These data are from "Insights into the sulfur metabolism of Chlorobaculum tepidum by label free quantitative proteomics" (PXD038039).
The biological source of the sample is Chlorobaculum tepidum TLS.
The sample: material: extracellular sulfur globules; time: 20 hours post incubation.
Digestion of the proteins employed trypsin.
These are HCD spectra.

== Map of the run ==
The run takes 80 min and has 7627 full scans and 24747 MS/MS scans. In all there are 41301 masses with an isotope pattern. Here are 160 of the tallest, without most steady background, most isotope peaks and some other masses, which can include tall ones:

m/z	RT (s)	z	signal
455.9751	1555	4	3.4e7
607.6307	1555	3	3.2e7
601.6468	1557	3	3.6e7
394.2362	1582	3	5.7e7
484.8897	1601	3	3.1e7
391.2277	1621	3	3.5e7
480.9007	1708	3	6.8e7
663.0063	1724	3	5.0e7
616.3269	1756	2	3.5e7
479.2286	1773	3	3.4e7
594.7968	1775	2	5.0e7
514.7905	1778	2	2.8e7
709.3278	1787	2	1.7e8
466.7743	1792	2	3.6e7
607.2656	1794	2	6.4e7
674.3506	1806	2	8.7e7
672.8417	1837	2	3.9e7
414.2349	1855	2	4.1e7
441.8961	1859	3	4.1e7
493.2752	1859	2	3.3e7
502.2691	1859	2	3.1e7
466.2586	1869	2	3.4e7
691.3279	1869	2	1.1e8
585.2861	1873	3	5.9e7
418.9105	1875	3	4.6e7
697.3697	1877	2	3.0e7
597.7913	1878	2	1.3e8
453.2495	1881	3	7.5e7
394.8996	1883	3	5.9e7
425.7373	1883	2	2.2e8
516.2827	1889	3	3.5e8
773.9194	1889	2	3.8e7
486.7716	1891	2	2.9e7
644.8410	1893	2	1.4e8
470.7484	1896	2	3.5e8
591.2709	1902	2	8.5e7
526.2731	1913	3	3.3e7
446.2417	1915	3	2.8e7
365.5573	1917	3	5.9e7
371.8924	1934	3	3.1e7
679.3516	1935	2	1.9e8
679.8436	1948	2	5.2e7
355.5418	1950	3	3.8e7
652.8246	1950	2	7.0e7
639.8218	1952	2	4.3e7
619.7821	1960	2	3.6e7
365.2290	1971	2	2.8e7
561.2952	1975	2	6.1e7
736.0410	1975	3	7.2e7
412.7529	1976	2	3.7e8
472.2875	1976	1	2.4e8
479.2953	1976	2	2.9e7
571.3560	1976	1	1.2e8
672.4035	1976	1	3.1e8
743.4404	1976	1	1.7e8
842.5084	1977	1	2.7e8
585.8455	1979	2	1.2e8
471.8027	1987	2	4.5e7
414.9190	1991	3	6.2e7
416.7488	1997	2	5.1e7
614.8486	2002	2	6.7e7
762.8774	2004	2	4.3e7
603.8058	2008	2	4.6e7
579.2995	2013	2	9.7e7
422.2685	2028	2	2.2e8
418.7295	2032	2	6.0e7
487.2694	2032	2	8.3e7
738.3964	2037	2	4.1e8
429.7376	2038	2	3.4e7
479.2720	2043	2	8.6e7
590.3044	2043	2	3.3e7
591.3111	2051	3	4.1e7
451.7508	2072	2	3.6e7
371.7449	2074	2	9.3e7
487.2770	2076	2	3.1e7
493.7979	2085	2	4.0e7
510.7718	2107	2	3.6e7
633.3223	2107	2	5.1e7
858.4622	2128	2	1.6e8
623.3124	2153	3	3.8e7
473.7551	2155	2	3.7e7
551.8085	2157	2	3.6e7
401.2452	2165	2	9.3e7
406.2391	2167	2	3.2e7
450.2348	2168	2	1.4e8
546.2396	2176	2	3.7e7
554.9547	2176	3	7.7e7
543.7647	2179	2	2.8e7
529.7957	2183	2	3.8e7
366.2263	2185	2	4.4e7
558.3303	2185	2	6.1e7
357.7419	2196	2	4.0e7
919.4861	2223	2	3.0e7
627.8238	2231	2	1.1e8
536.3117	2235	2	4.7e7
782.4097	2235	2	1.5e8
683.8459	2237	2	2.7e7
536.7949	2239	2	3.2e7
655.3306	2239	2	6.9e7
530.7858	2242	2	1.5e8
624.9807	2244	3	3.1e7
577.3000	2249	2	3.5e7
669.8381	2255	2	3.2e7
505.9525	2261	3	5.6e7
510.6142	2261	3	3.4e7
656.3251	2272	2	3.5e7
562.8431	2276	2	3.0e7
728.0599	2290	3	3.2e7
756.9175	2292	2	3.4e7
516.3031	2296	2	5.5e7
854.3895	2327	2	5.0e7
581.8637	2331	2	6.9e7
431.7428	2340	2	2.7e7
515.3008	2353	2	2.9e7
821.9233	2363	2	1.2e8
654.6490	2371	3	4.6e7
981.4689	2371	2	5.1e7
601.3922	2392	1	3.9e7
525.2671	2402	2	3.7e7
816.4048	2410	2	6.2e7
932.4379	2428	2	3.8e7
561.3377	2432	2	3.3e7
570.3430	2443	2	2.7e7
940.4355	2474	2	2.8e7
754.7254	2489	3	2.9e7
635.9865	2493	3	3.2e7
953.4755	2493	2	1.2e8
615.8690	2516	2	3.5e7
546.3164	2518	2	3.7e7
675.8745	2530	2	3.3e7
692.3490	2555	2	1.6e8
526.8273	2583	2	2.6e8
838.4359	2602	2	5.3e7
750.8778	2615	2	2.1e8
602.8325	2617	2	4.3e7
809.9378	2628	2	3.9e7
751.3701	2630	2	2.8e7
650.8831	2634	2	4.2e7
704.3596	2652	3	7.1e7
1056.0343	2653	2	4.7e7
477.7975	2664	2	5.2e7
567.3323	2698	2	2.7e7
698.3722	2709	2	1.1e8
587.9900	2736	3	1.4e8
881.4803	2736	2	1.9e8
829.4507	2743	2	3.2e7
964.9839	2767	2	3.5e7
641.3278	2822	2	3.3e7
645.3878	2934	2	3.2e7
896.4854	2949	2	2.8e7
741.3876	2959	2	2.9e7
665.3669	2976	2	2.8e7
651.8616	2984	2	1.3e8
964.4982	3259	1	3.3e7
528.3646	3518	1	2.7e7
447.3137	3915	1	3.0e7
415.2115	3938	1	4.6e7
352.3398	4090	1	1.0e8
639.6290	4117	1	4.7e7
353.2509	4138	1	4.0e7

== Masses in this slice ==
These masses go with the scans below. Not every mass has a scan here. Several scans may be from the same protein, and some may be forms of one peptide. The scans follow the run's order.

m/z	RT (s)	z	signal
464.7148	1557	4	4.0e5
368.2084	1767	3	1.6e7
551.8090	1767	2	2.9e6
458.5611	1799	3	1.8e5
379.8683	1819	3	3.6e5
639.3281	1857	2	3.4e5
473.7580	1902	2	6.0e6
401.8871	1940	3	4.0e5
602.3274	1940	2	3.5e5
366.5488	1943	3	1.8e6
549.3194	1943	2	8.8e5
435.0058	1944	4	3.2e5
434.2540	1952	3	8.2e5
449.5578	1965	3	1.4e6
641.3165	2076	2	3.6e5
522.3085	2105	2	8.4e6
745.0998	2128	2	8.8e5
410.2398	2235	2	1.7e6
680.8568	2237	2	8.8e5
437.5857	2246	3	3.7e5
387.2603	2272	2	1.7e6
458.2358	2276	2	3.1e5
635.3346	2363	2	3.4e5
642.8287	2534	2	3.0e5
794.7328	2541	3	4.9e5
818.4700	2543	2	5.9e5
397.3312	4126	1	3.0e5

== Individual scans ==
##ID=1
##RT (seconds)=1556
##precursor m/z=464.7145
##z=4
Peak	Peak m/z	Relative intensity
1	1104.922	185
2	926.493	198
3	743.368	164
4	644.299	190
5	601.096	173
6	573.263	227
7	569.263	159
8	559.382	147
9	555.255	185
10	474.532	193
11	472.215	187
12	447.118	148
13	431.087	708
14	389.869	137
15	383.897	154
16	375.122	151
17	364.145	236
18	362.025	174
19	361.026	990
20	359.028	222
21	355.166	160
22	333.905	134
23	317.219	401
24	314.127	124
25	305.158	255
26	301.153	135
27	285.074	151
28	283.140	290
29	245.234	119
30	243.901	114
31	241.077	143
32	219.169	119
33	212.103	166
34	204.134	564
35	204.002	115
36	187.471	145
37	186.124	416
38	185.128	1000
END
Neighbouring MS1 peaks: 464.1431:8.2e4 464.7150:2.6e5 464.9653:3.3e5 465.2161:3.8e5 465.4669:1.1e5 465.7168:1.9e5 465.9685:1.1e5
Matches: unknown

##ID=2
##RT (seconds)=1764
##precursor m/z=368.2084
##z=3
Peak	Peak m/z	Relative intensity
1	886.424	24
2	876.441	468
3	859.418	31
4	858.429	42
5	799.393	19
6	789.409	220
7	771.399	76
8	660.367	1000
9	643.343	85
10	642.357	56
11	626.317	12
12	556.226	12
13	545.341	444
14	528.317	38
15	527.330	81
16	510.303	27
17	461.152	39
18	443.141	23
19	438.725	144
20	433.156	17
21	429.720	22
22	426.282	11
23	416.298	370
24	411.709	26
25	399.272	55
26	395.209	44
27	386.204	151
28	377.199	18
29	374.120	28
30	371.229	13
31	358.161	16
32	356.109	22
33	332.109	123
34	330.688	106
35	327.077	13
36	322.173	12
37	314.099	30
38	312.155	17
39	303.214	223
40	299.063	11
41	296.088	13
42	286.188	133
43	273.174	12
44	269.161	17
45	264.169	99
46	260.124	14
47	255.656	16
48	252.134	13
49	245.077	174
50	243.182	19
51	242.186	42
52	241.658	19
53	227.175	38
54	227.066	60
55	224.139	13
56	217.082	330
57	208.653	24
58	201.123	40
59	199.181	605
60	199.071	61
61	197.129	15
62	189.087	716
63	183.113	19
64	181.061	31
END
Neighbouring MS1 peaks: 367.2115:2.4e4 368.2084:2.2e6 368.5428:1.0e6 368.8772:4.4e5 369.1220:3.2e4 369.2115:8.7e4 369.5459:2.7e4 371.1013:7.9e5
Matches:
* LISEDELKR (confident, 99%)
Annotated peaks: y5 at 660.37, int(SE-CO) at 189.09, a2 at 199.18, y7 at 876.44, y4 at 545.34, y3 at 416.30, int(SE) at 217.08, y2 at 303.21, y6 at 789.41, int(ED) at 245.08, y6-H2O++ at 386.20, y7++ at 438.73, y2-NH3 at 286.19, int(SED) at 332.11, y5++ at 330.69, y4-H2O++ at 264.17, y5-NH3 at 643.34, y4-H2O at 527.33, y6-H2O at 771.40, int(SE-H2O) at 199.07, int(ED-H2O) at 227.07, y5-H2O at 642.36, y3-NH3 at 399.27, y6++ at 395.21, int(LK) at 242.19, y7-H2O at 858.43, int(IS) at 201.12, int(SEDE) at 461.15, b2 at 227.18, y4-NH3 at 528.32, y7-NH3 at 859.42, int(SED-H2O) at 314.10, int(EDE) at 374.12, y3++ at 208.65, int(EDE-H2O) at 356.11, y7-H2O++ at 429.72, int(IS-H2O) at 183.11, int(DEL) at 358.16, int(ELK) at 371.23, y5-NH3++ at 322.17, y4++ at 273.17

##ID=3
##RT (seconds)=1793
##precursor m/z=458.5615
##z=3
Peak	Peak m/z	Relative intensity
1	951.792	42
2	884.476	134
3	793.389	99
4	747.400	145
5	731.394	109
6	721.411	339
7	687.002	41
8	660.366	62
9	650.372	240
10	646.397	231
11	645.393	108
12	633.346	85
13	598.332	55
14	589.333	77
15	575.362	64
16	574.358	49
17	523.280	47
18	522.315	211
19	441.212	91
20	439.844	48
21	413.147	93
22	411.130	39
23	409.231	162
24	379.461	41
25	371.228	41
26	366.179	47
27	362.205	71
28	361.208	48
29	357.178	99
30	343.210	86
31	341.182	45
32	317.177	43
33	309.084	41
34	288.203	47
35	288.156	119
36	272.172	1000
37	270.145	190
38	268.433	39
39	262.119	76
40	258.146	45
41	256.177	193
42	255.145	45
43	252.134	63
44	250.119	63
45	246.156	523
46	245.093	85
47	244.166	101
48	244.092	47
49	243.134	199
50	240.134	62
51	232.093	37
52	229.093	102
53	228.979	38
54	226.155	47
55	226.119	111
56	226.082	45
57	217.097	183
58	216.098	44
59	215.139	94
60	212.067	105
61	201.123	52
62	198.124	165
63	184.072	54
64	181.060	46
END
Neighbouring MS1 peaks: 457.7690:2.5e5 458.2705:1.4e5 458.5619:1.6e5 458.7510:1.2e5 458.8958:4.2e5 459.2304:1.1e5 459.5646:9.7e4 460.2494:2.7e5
Matches:
* FNNNYAQLHPR (confident, 99%)
Annotated peaks: y2 at 272.17, y6 at 721.41, y5 at 650.37, y4 at 522.32, y3 at 409.23, y7 at 884.48, y5-NH3 at 633.35, b2-NH3 at 245.09, b2 at 262.12, y6++ at 361.21, y2-NH3 at 255.15, y5-NH3++ at 317.18

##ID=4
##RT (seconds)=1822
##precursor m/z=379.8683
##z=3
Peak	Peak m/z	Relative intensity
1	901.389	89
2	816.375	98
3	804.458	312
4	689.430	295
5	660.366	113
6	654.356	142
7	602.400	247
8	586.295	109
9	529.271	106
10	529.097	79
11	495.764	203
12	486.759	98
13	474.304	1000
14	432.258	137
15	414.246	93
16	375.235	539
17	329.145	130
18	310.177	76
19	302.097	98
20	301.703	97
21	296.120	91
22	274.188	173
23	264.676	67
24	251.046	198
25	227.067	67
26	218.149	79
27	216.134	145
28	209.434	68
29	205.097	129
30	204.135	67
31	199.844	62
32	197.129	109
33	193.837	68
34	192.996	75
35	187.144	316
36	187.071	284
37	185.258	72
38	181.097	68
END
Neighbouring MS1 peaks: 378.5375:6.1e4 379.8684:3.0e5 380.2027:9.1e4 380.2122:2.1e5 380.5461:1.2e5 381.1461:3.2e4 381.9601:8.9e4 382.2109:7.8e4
Matches:
* FGEDSKVSLR (confident, 99%)
Annotated peaks: y4 at 474.30, y3 at 375.24, y7 at 804.46, y6 at 689.43, int(GE) at 187.07, y5 at 602.40, y9++ at 495.76, int(SK) at 216.13, b2 at 205.10, int(GED) at 302.10, y9-H2O++ at 486.76, y5++ at 301.70

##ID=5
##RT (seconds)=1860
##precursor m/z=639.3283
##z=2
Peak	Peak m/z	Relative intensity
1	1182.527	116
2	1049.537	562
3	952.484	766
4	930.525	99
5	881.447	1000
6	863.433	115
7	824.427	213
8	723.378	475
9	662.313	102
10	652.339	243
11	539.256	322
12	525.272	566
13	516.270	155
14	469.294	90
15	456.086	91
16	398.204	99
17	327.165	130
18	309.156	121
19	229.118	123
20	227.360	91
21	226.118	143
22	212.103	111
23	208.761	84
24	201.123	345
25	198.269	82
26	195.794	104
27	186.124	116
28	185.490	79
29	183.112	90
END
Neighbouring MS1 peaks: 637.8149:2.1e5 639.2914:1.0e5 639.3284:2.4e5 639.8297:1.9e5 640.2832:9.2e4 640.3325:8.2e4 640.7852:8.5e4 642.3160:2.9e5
Matches:
* EVPAGTAISYNR (confident, 99%)
Annotated peaks: y8 at 881.45, y9 at 952.48, y10++ at 525.27, y10 at 1049.54, y6 at 723.38, a2 at 201.12, y4 at 539.26, y5 at 652.34, y7 at 824.43, y10-H2O++ at 516.27, int(PAG) at 226.12, int(PAGT) at 327.17, b2 at 229.12, y8-H2O at 863.43, int(PAGTA) at 398.20

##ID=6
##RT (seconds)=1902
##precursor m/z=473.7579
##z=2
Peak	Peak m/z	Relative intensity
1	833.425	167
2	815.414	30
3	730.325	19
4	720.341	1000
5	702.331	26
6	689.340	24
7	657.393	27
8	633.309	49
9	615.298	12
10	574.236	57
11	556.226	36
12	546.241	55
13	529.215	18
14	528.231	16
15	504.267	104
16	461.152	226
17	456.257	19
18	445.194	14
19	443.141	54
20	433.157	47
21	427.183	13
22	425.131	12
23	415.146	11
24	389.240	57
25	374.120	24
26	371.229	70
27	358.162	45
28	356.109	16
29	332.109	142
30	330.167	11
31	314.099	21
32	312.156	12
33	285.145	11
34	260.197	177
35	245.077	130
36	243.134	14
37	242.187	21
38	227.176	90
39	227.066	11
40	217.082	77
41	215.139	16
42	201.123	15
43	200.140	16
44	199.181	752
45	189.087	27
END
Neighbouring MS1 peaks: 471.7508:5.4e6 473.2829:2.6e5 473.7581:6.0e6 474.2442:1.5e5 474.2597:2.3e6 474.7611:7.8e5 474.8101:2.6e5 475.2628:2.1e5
Compared with scan 2, this peptide measures about 156.10 Da lighter. Recurring here: that scan's b2. Moved by the same mass: scan 2's y3 to 260.20 (y2 here), y4 to 389.24 (y3 here), y5 to 504.27 (y4 here), y6 to 633.31 (y5 here), y7 to 720.34 (y6 here).
Matches:
* LISEDELK (confident, 98%)
Annotated peaks: y6 at 720.34, a2 at 199.18, int(SEDE) at 461.15, y2 at 260.20, y7 at 833.43, int(SED) at 332.11, int(ED) at 245.08, y4 at 504.27, b2 at 227.18, int(SE) at 217.08, y3-H2O at 371.23, y3 at 389.24, y5 at 633.31, int(DEL) at 358.16, y7-H2O at 815.41, int(SE-CO) at 189.09, y6-H2O at 702.33, int(EDE) at 374.12, y2-H2O at 242.19, int(SED-H2O) at 314.10, int(EL-CO) at 215.14, int(EDE-H2O) at 356.11, int(IS) at 201.12, int(ISED) at 445.19, int(EL) at 243.13, int(ISE-H2O) at 312.16, y5-H2O at 615.30, int(ED-H2O) at 227.07, int(ISE) at 330.17

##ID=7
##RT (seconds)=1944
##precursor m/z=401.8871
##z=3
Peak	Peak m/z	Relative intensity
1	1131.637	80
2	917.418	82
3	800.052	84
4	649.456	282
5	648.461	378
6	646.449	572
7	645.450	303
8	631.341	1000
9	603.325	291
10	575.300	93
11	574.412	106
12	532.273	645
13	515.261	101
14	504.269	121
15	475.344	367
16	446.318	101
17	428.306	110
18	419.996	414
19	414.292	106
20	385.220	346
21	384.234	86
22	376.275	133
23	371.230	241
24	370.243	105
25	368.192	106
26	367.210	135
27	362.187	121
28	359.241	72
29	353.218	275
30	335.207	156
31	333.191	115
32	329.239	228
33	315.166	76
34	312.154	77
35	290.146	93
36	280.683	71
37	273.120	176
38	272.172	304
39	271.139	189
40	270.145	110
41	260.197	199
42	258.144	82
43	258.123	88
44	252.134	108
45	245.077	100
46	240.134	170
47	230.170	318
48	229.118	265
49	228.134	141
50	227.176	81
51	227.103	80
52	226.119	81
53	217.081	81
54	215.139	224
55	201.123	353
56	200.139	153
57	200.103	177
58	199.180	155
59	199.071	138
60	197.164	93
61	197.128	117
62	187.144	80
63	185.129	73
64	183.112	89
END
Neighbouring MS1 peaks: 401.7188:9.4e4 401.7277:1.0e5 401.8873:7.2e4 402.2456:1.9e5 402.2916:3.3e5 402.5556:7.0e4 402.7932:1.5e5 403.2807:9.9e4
Matches:
* EKLISEDELK (fairly confident, 90%)
Annotated peaks: b3-H2O at 353.22, b3 at 371.23, y2 at 260.20, b2-H2O at 240.13, y4 at 504.27, b2 at 258.14

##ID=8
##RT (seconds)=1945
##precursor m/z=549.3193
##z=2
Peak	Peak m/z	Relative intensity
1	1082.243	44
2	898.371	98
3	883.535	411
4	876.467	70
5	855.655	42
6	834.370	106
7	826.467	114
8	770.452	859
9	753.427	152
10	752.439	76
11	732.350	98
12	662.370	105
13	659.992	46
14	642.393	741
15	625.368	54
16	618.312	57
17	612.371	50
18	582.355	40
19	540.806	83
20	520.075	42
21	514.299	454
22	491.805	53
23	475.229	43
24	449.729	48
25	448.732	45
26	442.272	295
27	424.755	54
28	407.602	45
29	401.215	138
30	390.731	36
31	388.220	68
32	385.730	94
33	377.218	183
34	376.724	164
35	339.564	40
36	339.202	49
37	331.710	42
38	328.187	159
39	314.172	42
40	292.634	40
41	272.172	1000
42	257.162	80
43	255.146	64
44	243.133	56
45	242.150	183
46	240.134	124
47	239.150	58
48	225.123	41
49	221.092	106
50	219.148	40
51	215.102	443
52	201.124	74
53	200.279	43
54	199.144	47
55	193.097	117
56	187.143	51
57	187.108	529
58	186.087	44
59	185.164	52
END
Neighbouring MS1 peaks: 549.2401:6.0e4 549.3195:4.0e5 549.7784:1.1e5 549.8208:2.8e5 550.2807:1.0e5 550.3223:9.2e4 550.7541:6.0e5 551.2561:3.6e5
Matches:
* DVIQKIEPR (confident, 99%)
Annotated peaks: y2 at 272.17, y6 at 770.45, y5 at 642.39, a2 at 187.11, y4 at 514.30, b2 at 215.10, y7 at 883.54, y7++ at 442.27, y6-NH3++ at 377.22, int(IQ) at 242.15, y6-H2O++ at 376.72, b3 at 328.19, y6-NH3 at 753.43, y3 at 401.22, b7 at 826.47, y6++ at 385.73, parent-NH3++ at 540.81, int(QK) at 257.16, y6-H2O at 752.44, y2-NH3 at 255.15, int(IE) at 243.13, y5-NH3 at 625.37, y8++ at 491.81, int(IE-H2O) at 225.12

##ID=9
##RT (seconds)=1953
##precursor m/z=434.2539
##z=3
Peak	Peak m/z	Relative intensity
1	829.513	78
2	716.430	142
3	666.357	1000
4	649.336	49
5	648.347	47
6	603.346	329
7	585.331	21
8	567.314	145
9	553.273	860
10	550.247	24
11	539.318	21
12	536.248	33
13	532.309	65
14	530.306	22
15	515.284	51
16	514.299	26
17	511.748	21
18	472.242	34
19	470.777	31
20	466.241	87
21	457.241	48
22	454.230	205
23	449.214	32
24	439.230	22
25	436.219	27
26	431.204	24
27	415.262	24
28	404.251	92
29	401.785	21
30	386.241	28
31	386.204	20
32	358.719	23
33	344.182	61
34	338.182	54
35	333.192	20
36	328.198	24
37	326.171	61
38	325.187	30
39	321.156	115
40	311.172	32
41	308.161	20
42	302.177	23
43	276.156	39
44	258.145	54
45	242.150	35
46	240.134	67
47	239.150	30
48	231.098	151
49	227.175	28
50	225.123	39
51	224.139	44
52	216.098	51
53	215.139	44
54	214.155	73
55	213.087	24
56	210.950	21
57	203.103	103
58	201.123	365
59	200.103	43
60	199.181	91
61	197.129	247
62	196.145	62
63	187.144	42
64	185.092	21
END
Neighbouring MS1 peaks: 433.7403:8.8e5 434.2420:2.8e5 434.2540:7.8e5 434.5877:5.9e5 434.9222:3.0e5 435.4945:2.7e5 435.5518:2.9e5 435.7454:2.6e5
Matches:
* QITELIAQKEK (confident, 99%)
Annotated peaks: y5 at 603.35, b4-H2O at 454.23, b5-H2O at 567.31, y6 at 716.43, y3 at 404.25, y7 at 829.51, a2 at 214.16, y4 at 532.31, b3-NH3 at 326.17, int(ITE) at 344.18, y2-H2O at 258.15, y4-NH3 at 515.28, int(AQKE) at 457.24, b2-H2O at 224.14, y2 at 276.16, b2-NH3 at 225.12, b2 at 242.15, b4 at 472.24, y8-H2O++ at 470.78, b3-H2O at 325.19, y3-H2O at 386.24, y4-H2O at 514.30, y7++ at 415.26, int(AQK) at 328.20, y5++ at 302.18, y6++ at 358.72, y9++ at 530.31, b5 at 585.33, int(QKE) at 386.20

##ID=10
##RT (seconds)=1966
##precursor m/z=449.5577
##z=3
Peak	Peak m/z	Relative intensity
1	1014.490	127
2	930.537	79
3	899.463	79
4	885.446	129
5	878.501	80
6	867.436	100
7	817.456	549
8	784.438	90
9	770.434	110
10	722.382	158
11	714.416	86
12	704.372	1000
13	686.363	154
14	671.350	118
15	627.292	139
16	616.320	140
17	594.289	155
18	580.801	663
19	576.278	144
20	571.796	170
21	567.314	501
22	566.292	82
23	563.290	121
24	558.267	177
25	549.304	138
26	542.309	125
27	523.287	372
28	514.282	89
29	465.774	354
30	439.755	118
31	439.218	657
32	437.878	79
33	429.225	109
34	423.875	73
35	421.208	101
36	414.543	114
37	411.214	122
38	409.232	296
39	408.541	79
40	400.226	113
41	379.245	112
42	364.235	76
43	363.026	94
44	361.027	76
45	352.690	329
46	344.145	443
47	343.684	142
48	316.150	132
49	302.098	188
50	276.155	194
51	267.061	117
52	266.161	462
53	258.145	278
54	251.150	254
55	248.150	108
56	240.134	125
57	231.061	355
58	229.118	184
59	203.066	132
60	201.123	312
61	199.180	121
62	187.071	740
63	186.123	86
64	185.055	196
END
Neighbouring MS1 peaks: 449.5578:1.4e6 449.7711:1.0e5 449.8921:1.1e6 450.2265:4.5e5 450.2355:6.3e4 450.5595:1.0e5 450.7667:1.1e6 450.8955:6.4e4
Matches:
* DADDLLHKYEK (confident, 99%)
Annotated peaks: y5 at 704.37, b2 at 187.07, y9++ at 580.80, y3 at 439.22, y6 at 817.46, y4 at 567.31, int(HK) at 266.16, int(DDL) at 344.15, y8++ at 523.29, int(DD) at 231.06, y7++ at 465.77, y5++ at 352.69, int(DL-CO) at 201.12, y6++ at 409.23, y2-H2O at 258.15, int(LH) at 251.15, y2 at 276.16, b3 at 302.10, int(DL) at 229.12, int(HKYE) at 558.27, y9-H2O++ at 571.80, y5-H2O at 686.36, y5-H2O++ at 343.68, y10++ at 616.32, y4-H2O at 549.30, int(DD-CO) at 203.07, int(LHKY) at 542.31, y10+++ at 411.21, y6-H2O++ at 400.23, int(LHK) at 379.25, int(HKY) at 429.23, y3-H2O at 421.21, y8-H2O++ at 514.28, y7 at 930.54, int(LLH) at 364.24

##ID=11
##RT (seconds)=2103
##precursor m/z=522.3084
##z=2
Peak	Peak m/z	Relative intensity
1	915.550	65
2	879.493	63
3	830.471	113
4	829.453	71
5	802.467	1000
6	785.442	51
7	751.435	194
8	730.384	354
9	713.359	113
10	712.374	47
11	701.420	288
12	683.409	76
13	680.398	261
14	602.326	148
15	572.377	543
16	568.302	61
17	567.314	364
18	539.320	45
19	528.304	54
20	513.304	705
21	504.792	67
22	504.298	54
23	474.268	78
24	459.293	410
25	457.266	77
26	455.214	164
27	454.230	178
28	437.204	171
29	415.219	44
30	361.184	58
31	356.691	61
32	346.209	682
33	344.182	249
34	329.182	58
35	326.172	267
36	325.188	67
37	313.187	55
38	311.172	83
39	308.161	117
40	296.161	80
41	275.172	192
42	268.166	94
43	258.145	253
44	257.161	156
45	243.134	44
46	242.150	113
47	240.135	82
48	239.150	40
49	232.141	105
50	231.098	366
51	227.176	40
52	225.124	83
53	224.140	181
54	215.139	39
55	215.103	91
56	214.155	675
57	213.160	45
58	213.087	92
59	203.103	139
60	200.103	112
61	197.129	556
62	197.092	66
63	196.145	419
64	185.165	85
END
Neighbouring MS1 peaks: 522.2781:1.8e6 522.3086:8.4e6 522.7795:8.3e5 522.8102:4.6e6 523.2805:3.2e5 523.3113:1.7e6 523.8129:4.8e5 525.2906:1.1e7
Compared with scan 9, this peptide measures about 257.14 Da lighter. Shared peaks include scan 9's b2. Moved by the same mass: that scan's y4 to 275.17 (y2 here), y5 to 346.21 (y3 here), y6 to 459.29 (y4 here), y7 to 572.38 (y5 here).
Matches:
* QITELIAQK (confident, 99%)
Annotated peaks: y7 at 802.47, parent-H2O++ at 513.30, y3 at 346.21, a2 at 214.16, int(IT-H2O) at 197.13, y5 at 572.38, y4 at 459.29, int(TE) at 231.10, b5-H2O at 567.31, y6 at 701.42, b3-NH3 at 326.17, b6-H2O at 680.40, y2-NH3 at 258.15, int(ITE) at 344.18, b7-H2O at 751.44, y2 at 275.17, b2-H2O at 224.14, b4-H2O at 454.23, b4-NH3 at 455.21, y2-H2O at 257.16, int(TE-CO) at 203.10, b2 at 242.15, int(AQ) at 200.10, int(TE-H2O) at 213.09, b2-NH3 at 225.12, int(ITEL) at 457.27, y6-H2O at 683.41, b3-H2O at 325.19, y8 at 915.55, b8-H2O at 879.49, b5-NH3 at 568.30, y3-NH3 at 329.18, int(IAQ) at 313.19, y7-NH3 at 785.44, int(EL) at 243.13, int(LI) at 227.18, int(IT) at 215.14

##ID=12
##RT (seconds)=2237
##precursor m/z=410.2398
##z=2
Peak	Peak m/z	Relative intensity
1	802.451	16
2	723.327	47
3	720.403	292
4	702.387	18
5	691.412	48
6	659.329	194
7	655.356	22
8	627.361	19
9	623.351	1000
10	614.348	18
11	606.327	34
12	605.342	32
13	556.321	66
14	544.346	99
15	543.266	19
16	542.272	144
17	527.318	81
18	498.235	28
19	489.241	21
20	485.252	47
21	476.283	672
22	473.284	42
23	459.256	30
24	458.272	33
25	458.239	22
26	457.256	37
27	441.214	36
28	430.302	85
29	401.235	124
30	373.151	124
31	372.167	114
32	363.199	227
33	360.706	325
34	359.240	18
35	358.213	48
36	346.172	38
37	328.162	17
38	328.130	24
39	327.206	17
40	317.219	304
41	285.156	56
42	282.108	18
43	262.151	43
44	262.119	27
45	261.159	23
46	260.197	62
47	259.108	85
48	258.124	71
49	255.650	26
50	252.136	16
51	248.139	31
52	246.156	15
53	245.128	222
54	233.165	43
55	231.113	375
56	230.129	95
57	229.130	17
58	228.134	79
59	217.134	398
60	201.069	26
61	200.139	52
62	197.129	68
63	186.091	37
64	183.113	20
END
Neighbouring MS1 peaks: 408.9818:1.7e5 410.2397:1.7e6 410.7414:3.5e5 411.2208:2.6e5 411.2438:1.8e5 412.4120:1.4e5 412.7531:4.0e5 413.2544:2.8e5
Matches:
* VPFLTSR (confident, 99%)
Annotated peaks: y5 at 623.35, y4 at 476.28, y6++ at 360.71, y6 at 720.40, y3 at 363.20, y2-NH3 at 245.13, parent-H2O++ at 401.24, y4-NH3++ at 230.13, b2 at 197.13, int(PFL) at 358.21, int(FL-CO) at 233.17, y2 at 262.15, y3-NH3 at 346.17, y5-NH3 at 606.33, y4-H2O at 458.27, y5-H2O at 605.34, y4-NH3 at 459.26, int(FL) at 261.16, y6-H2O at 702.39

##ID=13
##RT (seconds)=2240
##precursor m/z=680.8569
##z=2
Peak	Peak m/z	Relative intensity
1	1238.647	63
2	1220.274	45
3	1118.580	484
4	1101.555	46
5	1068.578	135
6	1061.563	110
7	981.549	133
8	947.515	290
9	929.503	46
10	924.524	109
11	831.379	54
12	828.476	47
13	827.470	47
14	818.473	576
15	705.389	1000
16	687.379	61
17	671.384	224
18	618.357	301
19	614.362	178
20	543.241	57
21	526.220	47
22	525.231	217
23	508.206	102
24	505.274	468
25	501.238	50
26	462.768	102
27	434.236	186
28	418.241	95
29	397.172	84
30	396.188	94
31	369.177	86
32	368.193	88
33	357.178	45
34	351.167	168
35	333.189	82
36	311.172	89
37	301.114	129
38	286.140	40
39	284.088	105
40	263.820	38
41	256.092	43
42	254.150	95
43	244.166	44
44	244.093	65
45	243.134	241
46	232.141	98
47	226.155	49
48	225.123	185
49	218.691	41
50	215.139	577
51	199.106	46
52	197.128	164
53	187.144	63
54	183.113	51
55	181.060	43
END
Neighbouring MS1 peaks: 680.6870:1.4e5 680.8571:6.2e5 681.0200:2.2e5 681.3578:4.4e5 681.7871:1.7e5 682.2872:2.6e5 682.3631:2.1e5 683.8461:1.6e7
Matches:
* ELGNELSIATTGR (confident, 99%)
Annotated peaks: y7 at 705.39, a2 at 215.14, y8 at 818.47, y11 at 1118.58, y5 at 505.27, y6 at 618.36, y9 at 947.52, b2 at 243.13, b5-H2O at 525.23, y4 at 434.24, b2-H2O at 225.12, int(GNE) at 301.11, y10 at 1061.56, y2 at 232.14, b4-H2O at 396.19, b4-NH3 at 397.17, y3 at 333.19, int(NE) at 244.09, y7-H2O at 687.38, b5 at 543.24, b5-NH3 at 526.22, y11-NH3 at 1101.56, y9-H2O at 929.50, int(NEL) at 357.18

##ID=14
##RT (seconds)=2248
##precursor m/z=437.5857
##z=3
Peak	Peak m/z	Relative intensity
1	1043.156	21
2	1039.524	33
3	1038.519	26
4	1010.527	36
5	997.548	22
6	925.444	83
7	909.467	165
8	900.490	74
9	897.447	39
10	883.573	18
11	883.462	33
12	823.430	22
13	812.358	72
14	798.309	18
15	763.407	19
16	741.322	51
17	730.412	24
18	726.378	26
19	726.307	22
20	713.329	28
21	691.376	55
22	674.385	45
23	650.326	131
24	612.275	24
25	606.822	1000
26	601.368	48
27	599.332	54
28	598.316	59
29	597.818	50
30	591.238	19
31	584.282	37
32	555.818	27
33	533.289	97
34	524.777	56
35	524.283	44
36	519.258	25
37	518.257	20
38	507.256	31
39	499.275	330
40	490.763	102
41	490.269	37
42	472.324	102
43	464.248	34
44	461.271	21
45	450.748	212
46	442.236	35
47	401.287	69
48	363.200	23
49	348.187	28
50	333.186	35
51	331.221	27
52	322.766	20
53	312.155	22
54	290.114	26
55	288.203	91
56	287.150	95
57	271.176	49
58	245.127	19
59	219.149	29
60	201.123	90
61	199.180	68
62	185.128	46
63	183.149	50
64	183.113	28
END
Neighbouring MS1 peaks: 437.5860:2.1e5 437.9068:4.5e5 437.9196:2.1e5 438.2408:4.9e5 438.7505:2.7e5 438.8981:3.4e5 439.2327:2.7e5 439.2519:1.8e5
Matches:
* ISIPPLTEERR (confident, 99%)
Annotated peaks: y8++ at 499.28, y7++ at 450.75, y8-NH3++ at 490.76, b2 at 201.12, y7 at 900.49, y10++ at 599.33, y8-H2O++ at 490.27, y8+++ at 333.19, y7-NH3++ at 442.24, y7-NH3 at 883.46, b2-H2O at 183.11, y9++ at 555.82, y2 at 331.22, int(PLTEER) at 726.38, y8 at 997.55

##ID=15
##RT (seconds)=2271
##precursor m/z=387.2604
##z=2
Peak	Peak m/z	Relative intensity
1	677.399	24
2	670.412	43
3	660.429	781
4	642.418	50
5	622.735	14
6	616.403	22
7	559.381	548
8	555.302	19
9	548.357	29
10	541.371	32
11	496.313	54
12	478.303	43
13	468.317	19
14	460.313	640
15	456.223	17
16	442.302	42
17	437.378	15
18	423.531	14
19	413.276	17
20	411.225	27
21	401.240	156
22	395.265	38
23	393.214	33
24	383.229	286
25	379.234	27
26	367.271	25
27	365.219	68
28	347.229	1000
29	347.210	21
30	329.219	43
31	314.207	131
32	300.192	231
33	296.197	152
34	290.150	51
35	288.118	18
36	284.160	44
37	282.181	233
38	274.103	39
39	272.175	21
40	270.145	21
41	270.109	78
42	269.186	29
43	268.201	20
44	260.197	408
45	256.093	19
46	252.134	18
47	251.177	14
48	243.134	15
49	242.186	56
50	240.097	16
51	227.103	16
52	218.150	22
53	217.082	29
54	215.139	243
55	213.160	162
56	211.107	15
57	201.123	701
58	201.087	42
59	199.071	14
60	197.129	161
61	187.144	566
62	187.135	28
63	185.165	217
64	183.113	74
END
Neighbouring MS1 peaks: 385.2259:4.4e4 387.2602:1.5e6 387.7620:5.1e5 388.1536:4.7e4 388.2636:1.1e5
Matches:
* ITVISLK (confident, 99%)
Annotated peaks: y3 at 347.23, y6 at 660.43, int(TV) at 201.12, y4 at 460.31, a2 at 187.14, y5 at 559.38, y2 at 260.20, b2 at 215.14, int(VIS-H2O) at 282.18, int(VIS) at 300.19, int(VI-CO) at 185.17, int(VI) at 213.16, b2-H2O at 197.13, int(TVIS) at 401.24, b3-H2O at 296.20, b3 at 314.21, int(TV-H2O) at 183.11, y2-H2O at 242.19, b5-H2O at 496.31, y6-H2O at 642.42, y3-H2O at 329.22, y4-H2O at 442.30, y5-H2O at 541.37, int(VISL) at 413.28

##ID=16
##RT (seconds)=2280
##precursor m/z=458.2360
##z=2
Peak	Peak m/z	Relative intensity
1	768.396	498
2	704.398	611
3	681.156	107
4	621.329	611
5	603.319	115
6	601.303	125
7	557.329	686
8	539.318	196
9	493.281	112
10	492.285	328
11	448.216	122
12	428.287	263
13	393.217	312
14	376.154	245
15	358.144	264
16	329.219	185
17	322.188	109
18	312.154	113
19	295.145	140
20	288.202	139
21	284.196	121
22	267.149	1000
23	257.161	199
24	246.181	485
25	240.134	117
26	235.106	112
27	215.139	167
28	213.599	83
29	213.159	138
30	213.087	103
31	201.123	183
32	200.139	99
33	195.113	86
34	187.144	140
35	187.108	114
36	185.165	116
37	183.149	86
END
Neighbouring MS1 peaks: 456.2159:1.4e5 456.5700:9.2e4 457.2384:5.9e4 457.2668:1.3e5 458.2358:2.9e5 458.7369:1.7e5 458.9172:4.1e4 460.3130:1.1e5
Matches:
* FFEVM[Oxidation]VK (confident, 99%)
Annotated peaks: a2 at 267.15, y5-CH4SO at 557.33, y6-CH4SO at 704.40, y5 at 621.33, y6 at 768.40, y2 at 246.18, y4 at 492.29, y3 at 393.22, int(EVM[Oxidation]-H2O) at 358.14, y4-CH4SO at 428.29, int(EVM[Oxidation]) at 376.15, y3-CH4SO at 329.22, b2 at 295.15, y5-H2O at 603.32

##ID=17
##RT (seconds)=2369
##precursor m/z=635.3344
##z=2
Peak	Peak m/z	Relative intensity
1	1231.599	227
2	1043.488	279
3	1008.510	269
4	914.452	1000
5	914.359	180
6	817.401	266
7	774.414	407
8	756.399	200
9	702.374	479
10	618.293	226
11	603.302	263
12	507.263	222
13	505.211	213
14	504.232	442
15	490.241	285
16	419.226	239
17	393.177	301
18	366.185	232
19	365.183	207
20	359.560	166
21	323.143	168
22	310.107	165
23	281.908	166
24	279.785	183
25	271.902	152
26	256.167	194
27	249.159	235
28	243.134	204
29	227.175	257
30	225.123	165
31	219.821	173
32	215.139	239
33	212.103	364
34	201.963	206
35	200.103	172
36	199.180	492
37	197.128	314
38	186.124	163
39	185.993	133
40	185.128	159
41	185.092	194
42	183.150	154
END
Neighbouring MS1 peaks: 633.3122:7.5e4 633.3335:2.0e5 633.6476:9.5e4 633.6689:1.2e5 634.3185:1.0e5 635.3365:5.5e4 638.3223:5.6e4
Matches: unidentified

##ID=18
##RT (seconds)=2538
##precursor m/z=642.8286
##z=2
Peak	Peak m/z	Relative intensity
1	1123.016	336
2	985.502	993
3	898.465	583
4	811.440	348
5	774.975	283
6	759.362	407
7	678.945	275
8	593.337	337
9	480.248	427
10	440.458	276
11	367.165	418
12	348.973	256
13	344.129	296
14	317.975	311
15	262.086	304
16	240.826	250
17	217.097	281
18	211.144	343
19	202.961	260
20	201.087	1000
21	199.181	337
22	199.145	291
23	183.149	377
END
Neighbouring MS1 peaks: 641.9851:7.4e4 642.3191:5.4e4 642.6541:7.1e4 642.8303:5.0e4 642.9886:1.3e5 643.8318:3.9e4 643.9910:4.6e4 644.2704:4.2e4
Matches:
* AEVSSFALLGM[Dioxidation]K (fairly confident, 85%)
Annotated peaks: b2 at 201.09, y9 at 985.50, y8 at 898.47, y4 at 480.25, y3 at 367.17, y7 at 811.44, y5 at 593.34

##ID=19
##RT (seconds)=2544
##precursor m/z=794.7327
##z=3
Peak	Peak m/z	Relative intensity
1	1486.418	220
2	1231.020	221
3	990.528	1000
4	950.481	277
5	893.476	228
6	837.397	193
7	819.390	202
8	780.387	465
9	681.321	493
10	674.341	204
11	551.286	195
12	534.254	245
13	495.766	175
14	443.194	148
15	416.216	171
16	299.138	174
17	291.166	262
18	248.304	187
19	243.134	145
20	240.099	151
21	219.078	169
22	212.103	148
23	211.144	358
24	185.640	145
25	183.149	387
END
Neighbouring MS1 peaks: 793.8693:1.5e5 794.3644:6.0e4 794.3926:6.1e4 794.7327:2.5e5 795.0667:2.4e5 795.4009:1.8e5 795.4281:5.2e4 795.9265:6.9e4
Matches: unidentified

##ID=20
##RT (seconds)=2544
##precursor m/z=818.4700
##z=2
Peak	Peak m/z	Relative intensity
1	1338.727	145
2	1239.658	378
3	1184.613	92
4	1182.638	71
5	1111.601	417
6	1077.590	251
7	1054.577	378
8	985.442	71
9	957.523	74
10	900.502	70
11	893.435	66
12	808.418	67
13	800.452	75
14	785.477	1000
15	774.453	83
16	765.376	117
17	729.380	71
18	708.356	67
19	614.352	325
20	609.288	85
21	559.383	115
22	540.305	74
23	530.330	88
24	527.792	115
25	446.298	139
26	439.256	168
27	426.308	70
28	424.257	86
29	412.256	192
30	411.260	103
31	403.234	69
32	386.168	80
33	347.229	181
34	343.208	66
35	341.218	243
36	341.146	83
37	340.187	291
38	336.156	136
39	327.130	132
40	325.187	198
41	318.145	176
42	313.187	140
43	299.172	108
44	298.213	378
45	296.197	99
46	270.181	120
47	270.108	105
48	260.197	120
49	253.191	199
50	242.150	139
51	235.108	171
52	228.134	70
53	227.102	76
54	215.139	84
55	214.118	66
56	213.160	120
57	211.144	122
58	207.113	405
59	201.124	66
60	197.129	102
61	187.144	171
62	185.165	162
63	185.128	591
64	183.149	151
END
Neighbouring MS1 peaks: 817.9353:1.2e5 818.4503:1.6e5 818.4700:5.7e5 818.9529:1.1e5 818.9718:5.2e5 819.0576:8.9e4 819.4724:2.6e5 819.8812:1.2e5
Matches:
* IAIVGAGPGDPELVTVK (confident, 99%)
Annotated peaks: y7 at 785.48, b2 at 185.13, y11 at 1111.60, y10 at 1054.58, b3 at 298.21, y13 at 1239.66, int(PEL) at 340.19, int(AIVG) at 341.22, y3 at 347.23, int(PELV) at 439.26, y14 at 1338.73, y4 at 446.30, int(GPGD) at 327.13, int(IVG) at 270.18, y5 at 559.38, y10++ at 527.79, int(PGD) at 270.11, int(PGDPEL) at 609.29, y9 at 957.52, int(PELVT) at 540.31, y12 at 1182.64, y8 at 900.50, int(VGA) at 228.13

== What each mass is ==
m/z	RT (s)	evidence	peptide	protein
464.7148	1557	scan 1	unknown	-
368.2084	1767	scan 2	LISEDELKR	frr
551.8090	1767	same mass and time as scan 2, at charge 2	LISEDELKR	frr
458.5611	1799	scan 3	FNNNYAQLHPR	hydA
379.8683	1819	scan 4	FGEDSKVSLR	frr
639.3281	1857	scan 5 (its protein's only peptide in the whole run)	EVPAGTAISYNR	alr (rests on one peptide)
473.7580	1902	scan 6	LISEDELK	frr
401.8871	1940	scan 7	EKLISEDELK	frr
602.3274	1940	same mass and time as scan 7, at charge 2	EKLISEDELK	frr
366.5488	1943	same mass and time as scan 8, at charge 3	DVIQKIEPR	frr
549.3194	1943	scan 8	DVIQKIEPR	frr
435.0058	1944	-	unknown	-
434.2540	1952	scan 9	QITELIAQKEK	frr
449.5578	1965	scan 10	DADDLLHKYEK	frr
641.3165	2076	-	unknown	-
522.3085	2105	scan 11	QITELIAQK	frr
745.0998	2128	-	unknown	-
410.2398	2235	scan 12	VPFLTSR	hydA
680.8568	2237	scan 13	ELGNELSIATTGR	hydA
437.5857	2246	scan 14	ISIPPLTEERR	frr
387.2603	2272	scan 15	ITVISLK	Uncharacterized protein (Q8KD70)
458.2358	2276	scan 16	FFEVM[Oxidation]VK	hydA
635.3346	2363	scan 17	unknown	-
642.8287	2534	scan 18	AEVSSFALLGM[Dioxidation]K	Uncharacterized protein (Q8KD70)
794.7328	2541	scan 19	unknown	-
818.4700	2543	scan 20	IAIVGAGPGDPELVTVK	cbiGF
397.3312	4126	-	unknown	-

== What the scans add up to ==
- Scans 2, 4, 6, 7, 8, 9, 10, 11 and 14: 9 peptides of Ribosome-recycling factor (frr, Q8KC49). These scans cover residues 5-13, 101-111, 121-130, 146-156 and 160-181 of its 186 residues.
- Scans 3, 12, 13 and 16: 4 peptides of Hydrogenase/sulfur reductase, alpha subunit (hydA, Q8KB95). These scans cover residues 43-49, 56-62, 144-156 and 273-283 of its 424 residues.
- Scans 15 and 18: 2 peptides of Uncharacterized protein (CT1184, Q8KD70). These scans cover residues 79-90 and 247-253 of its 256 residues.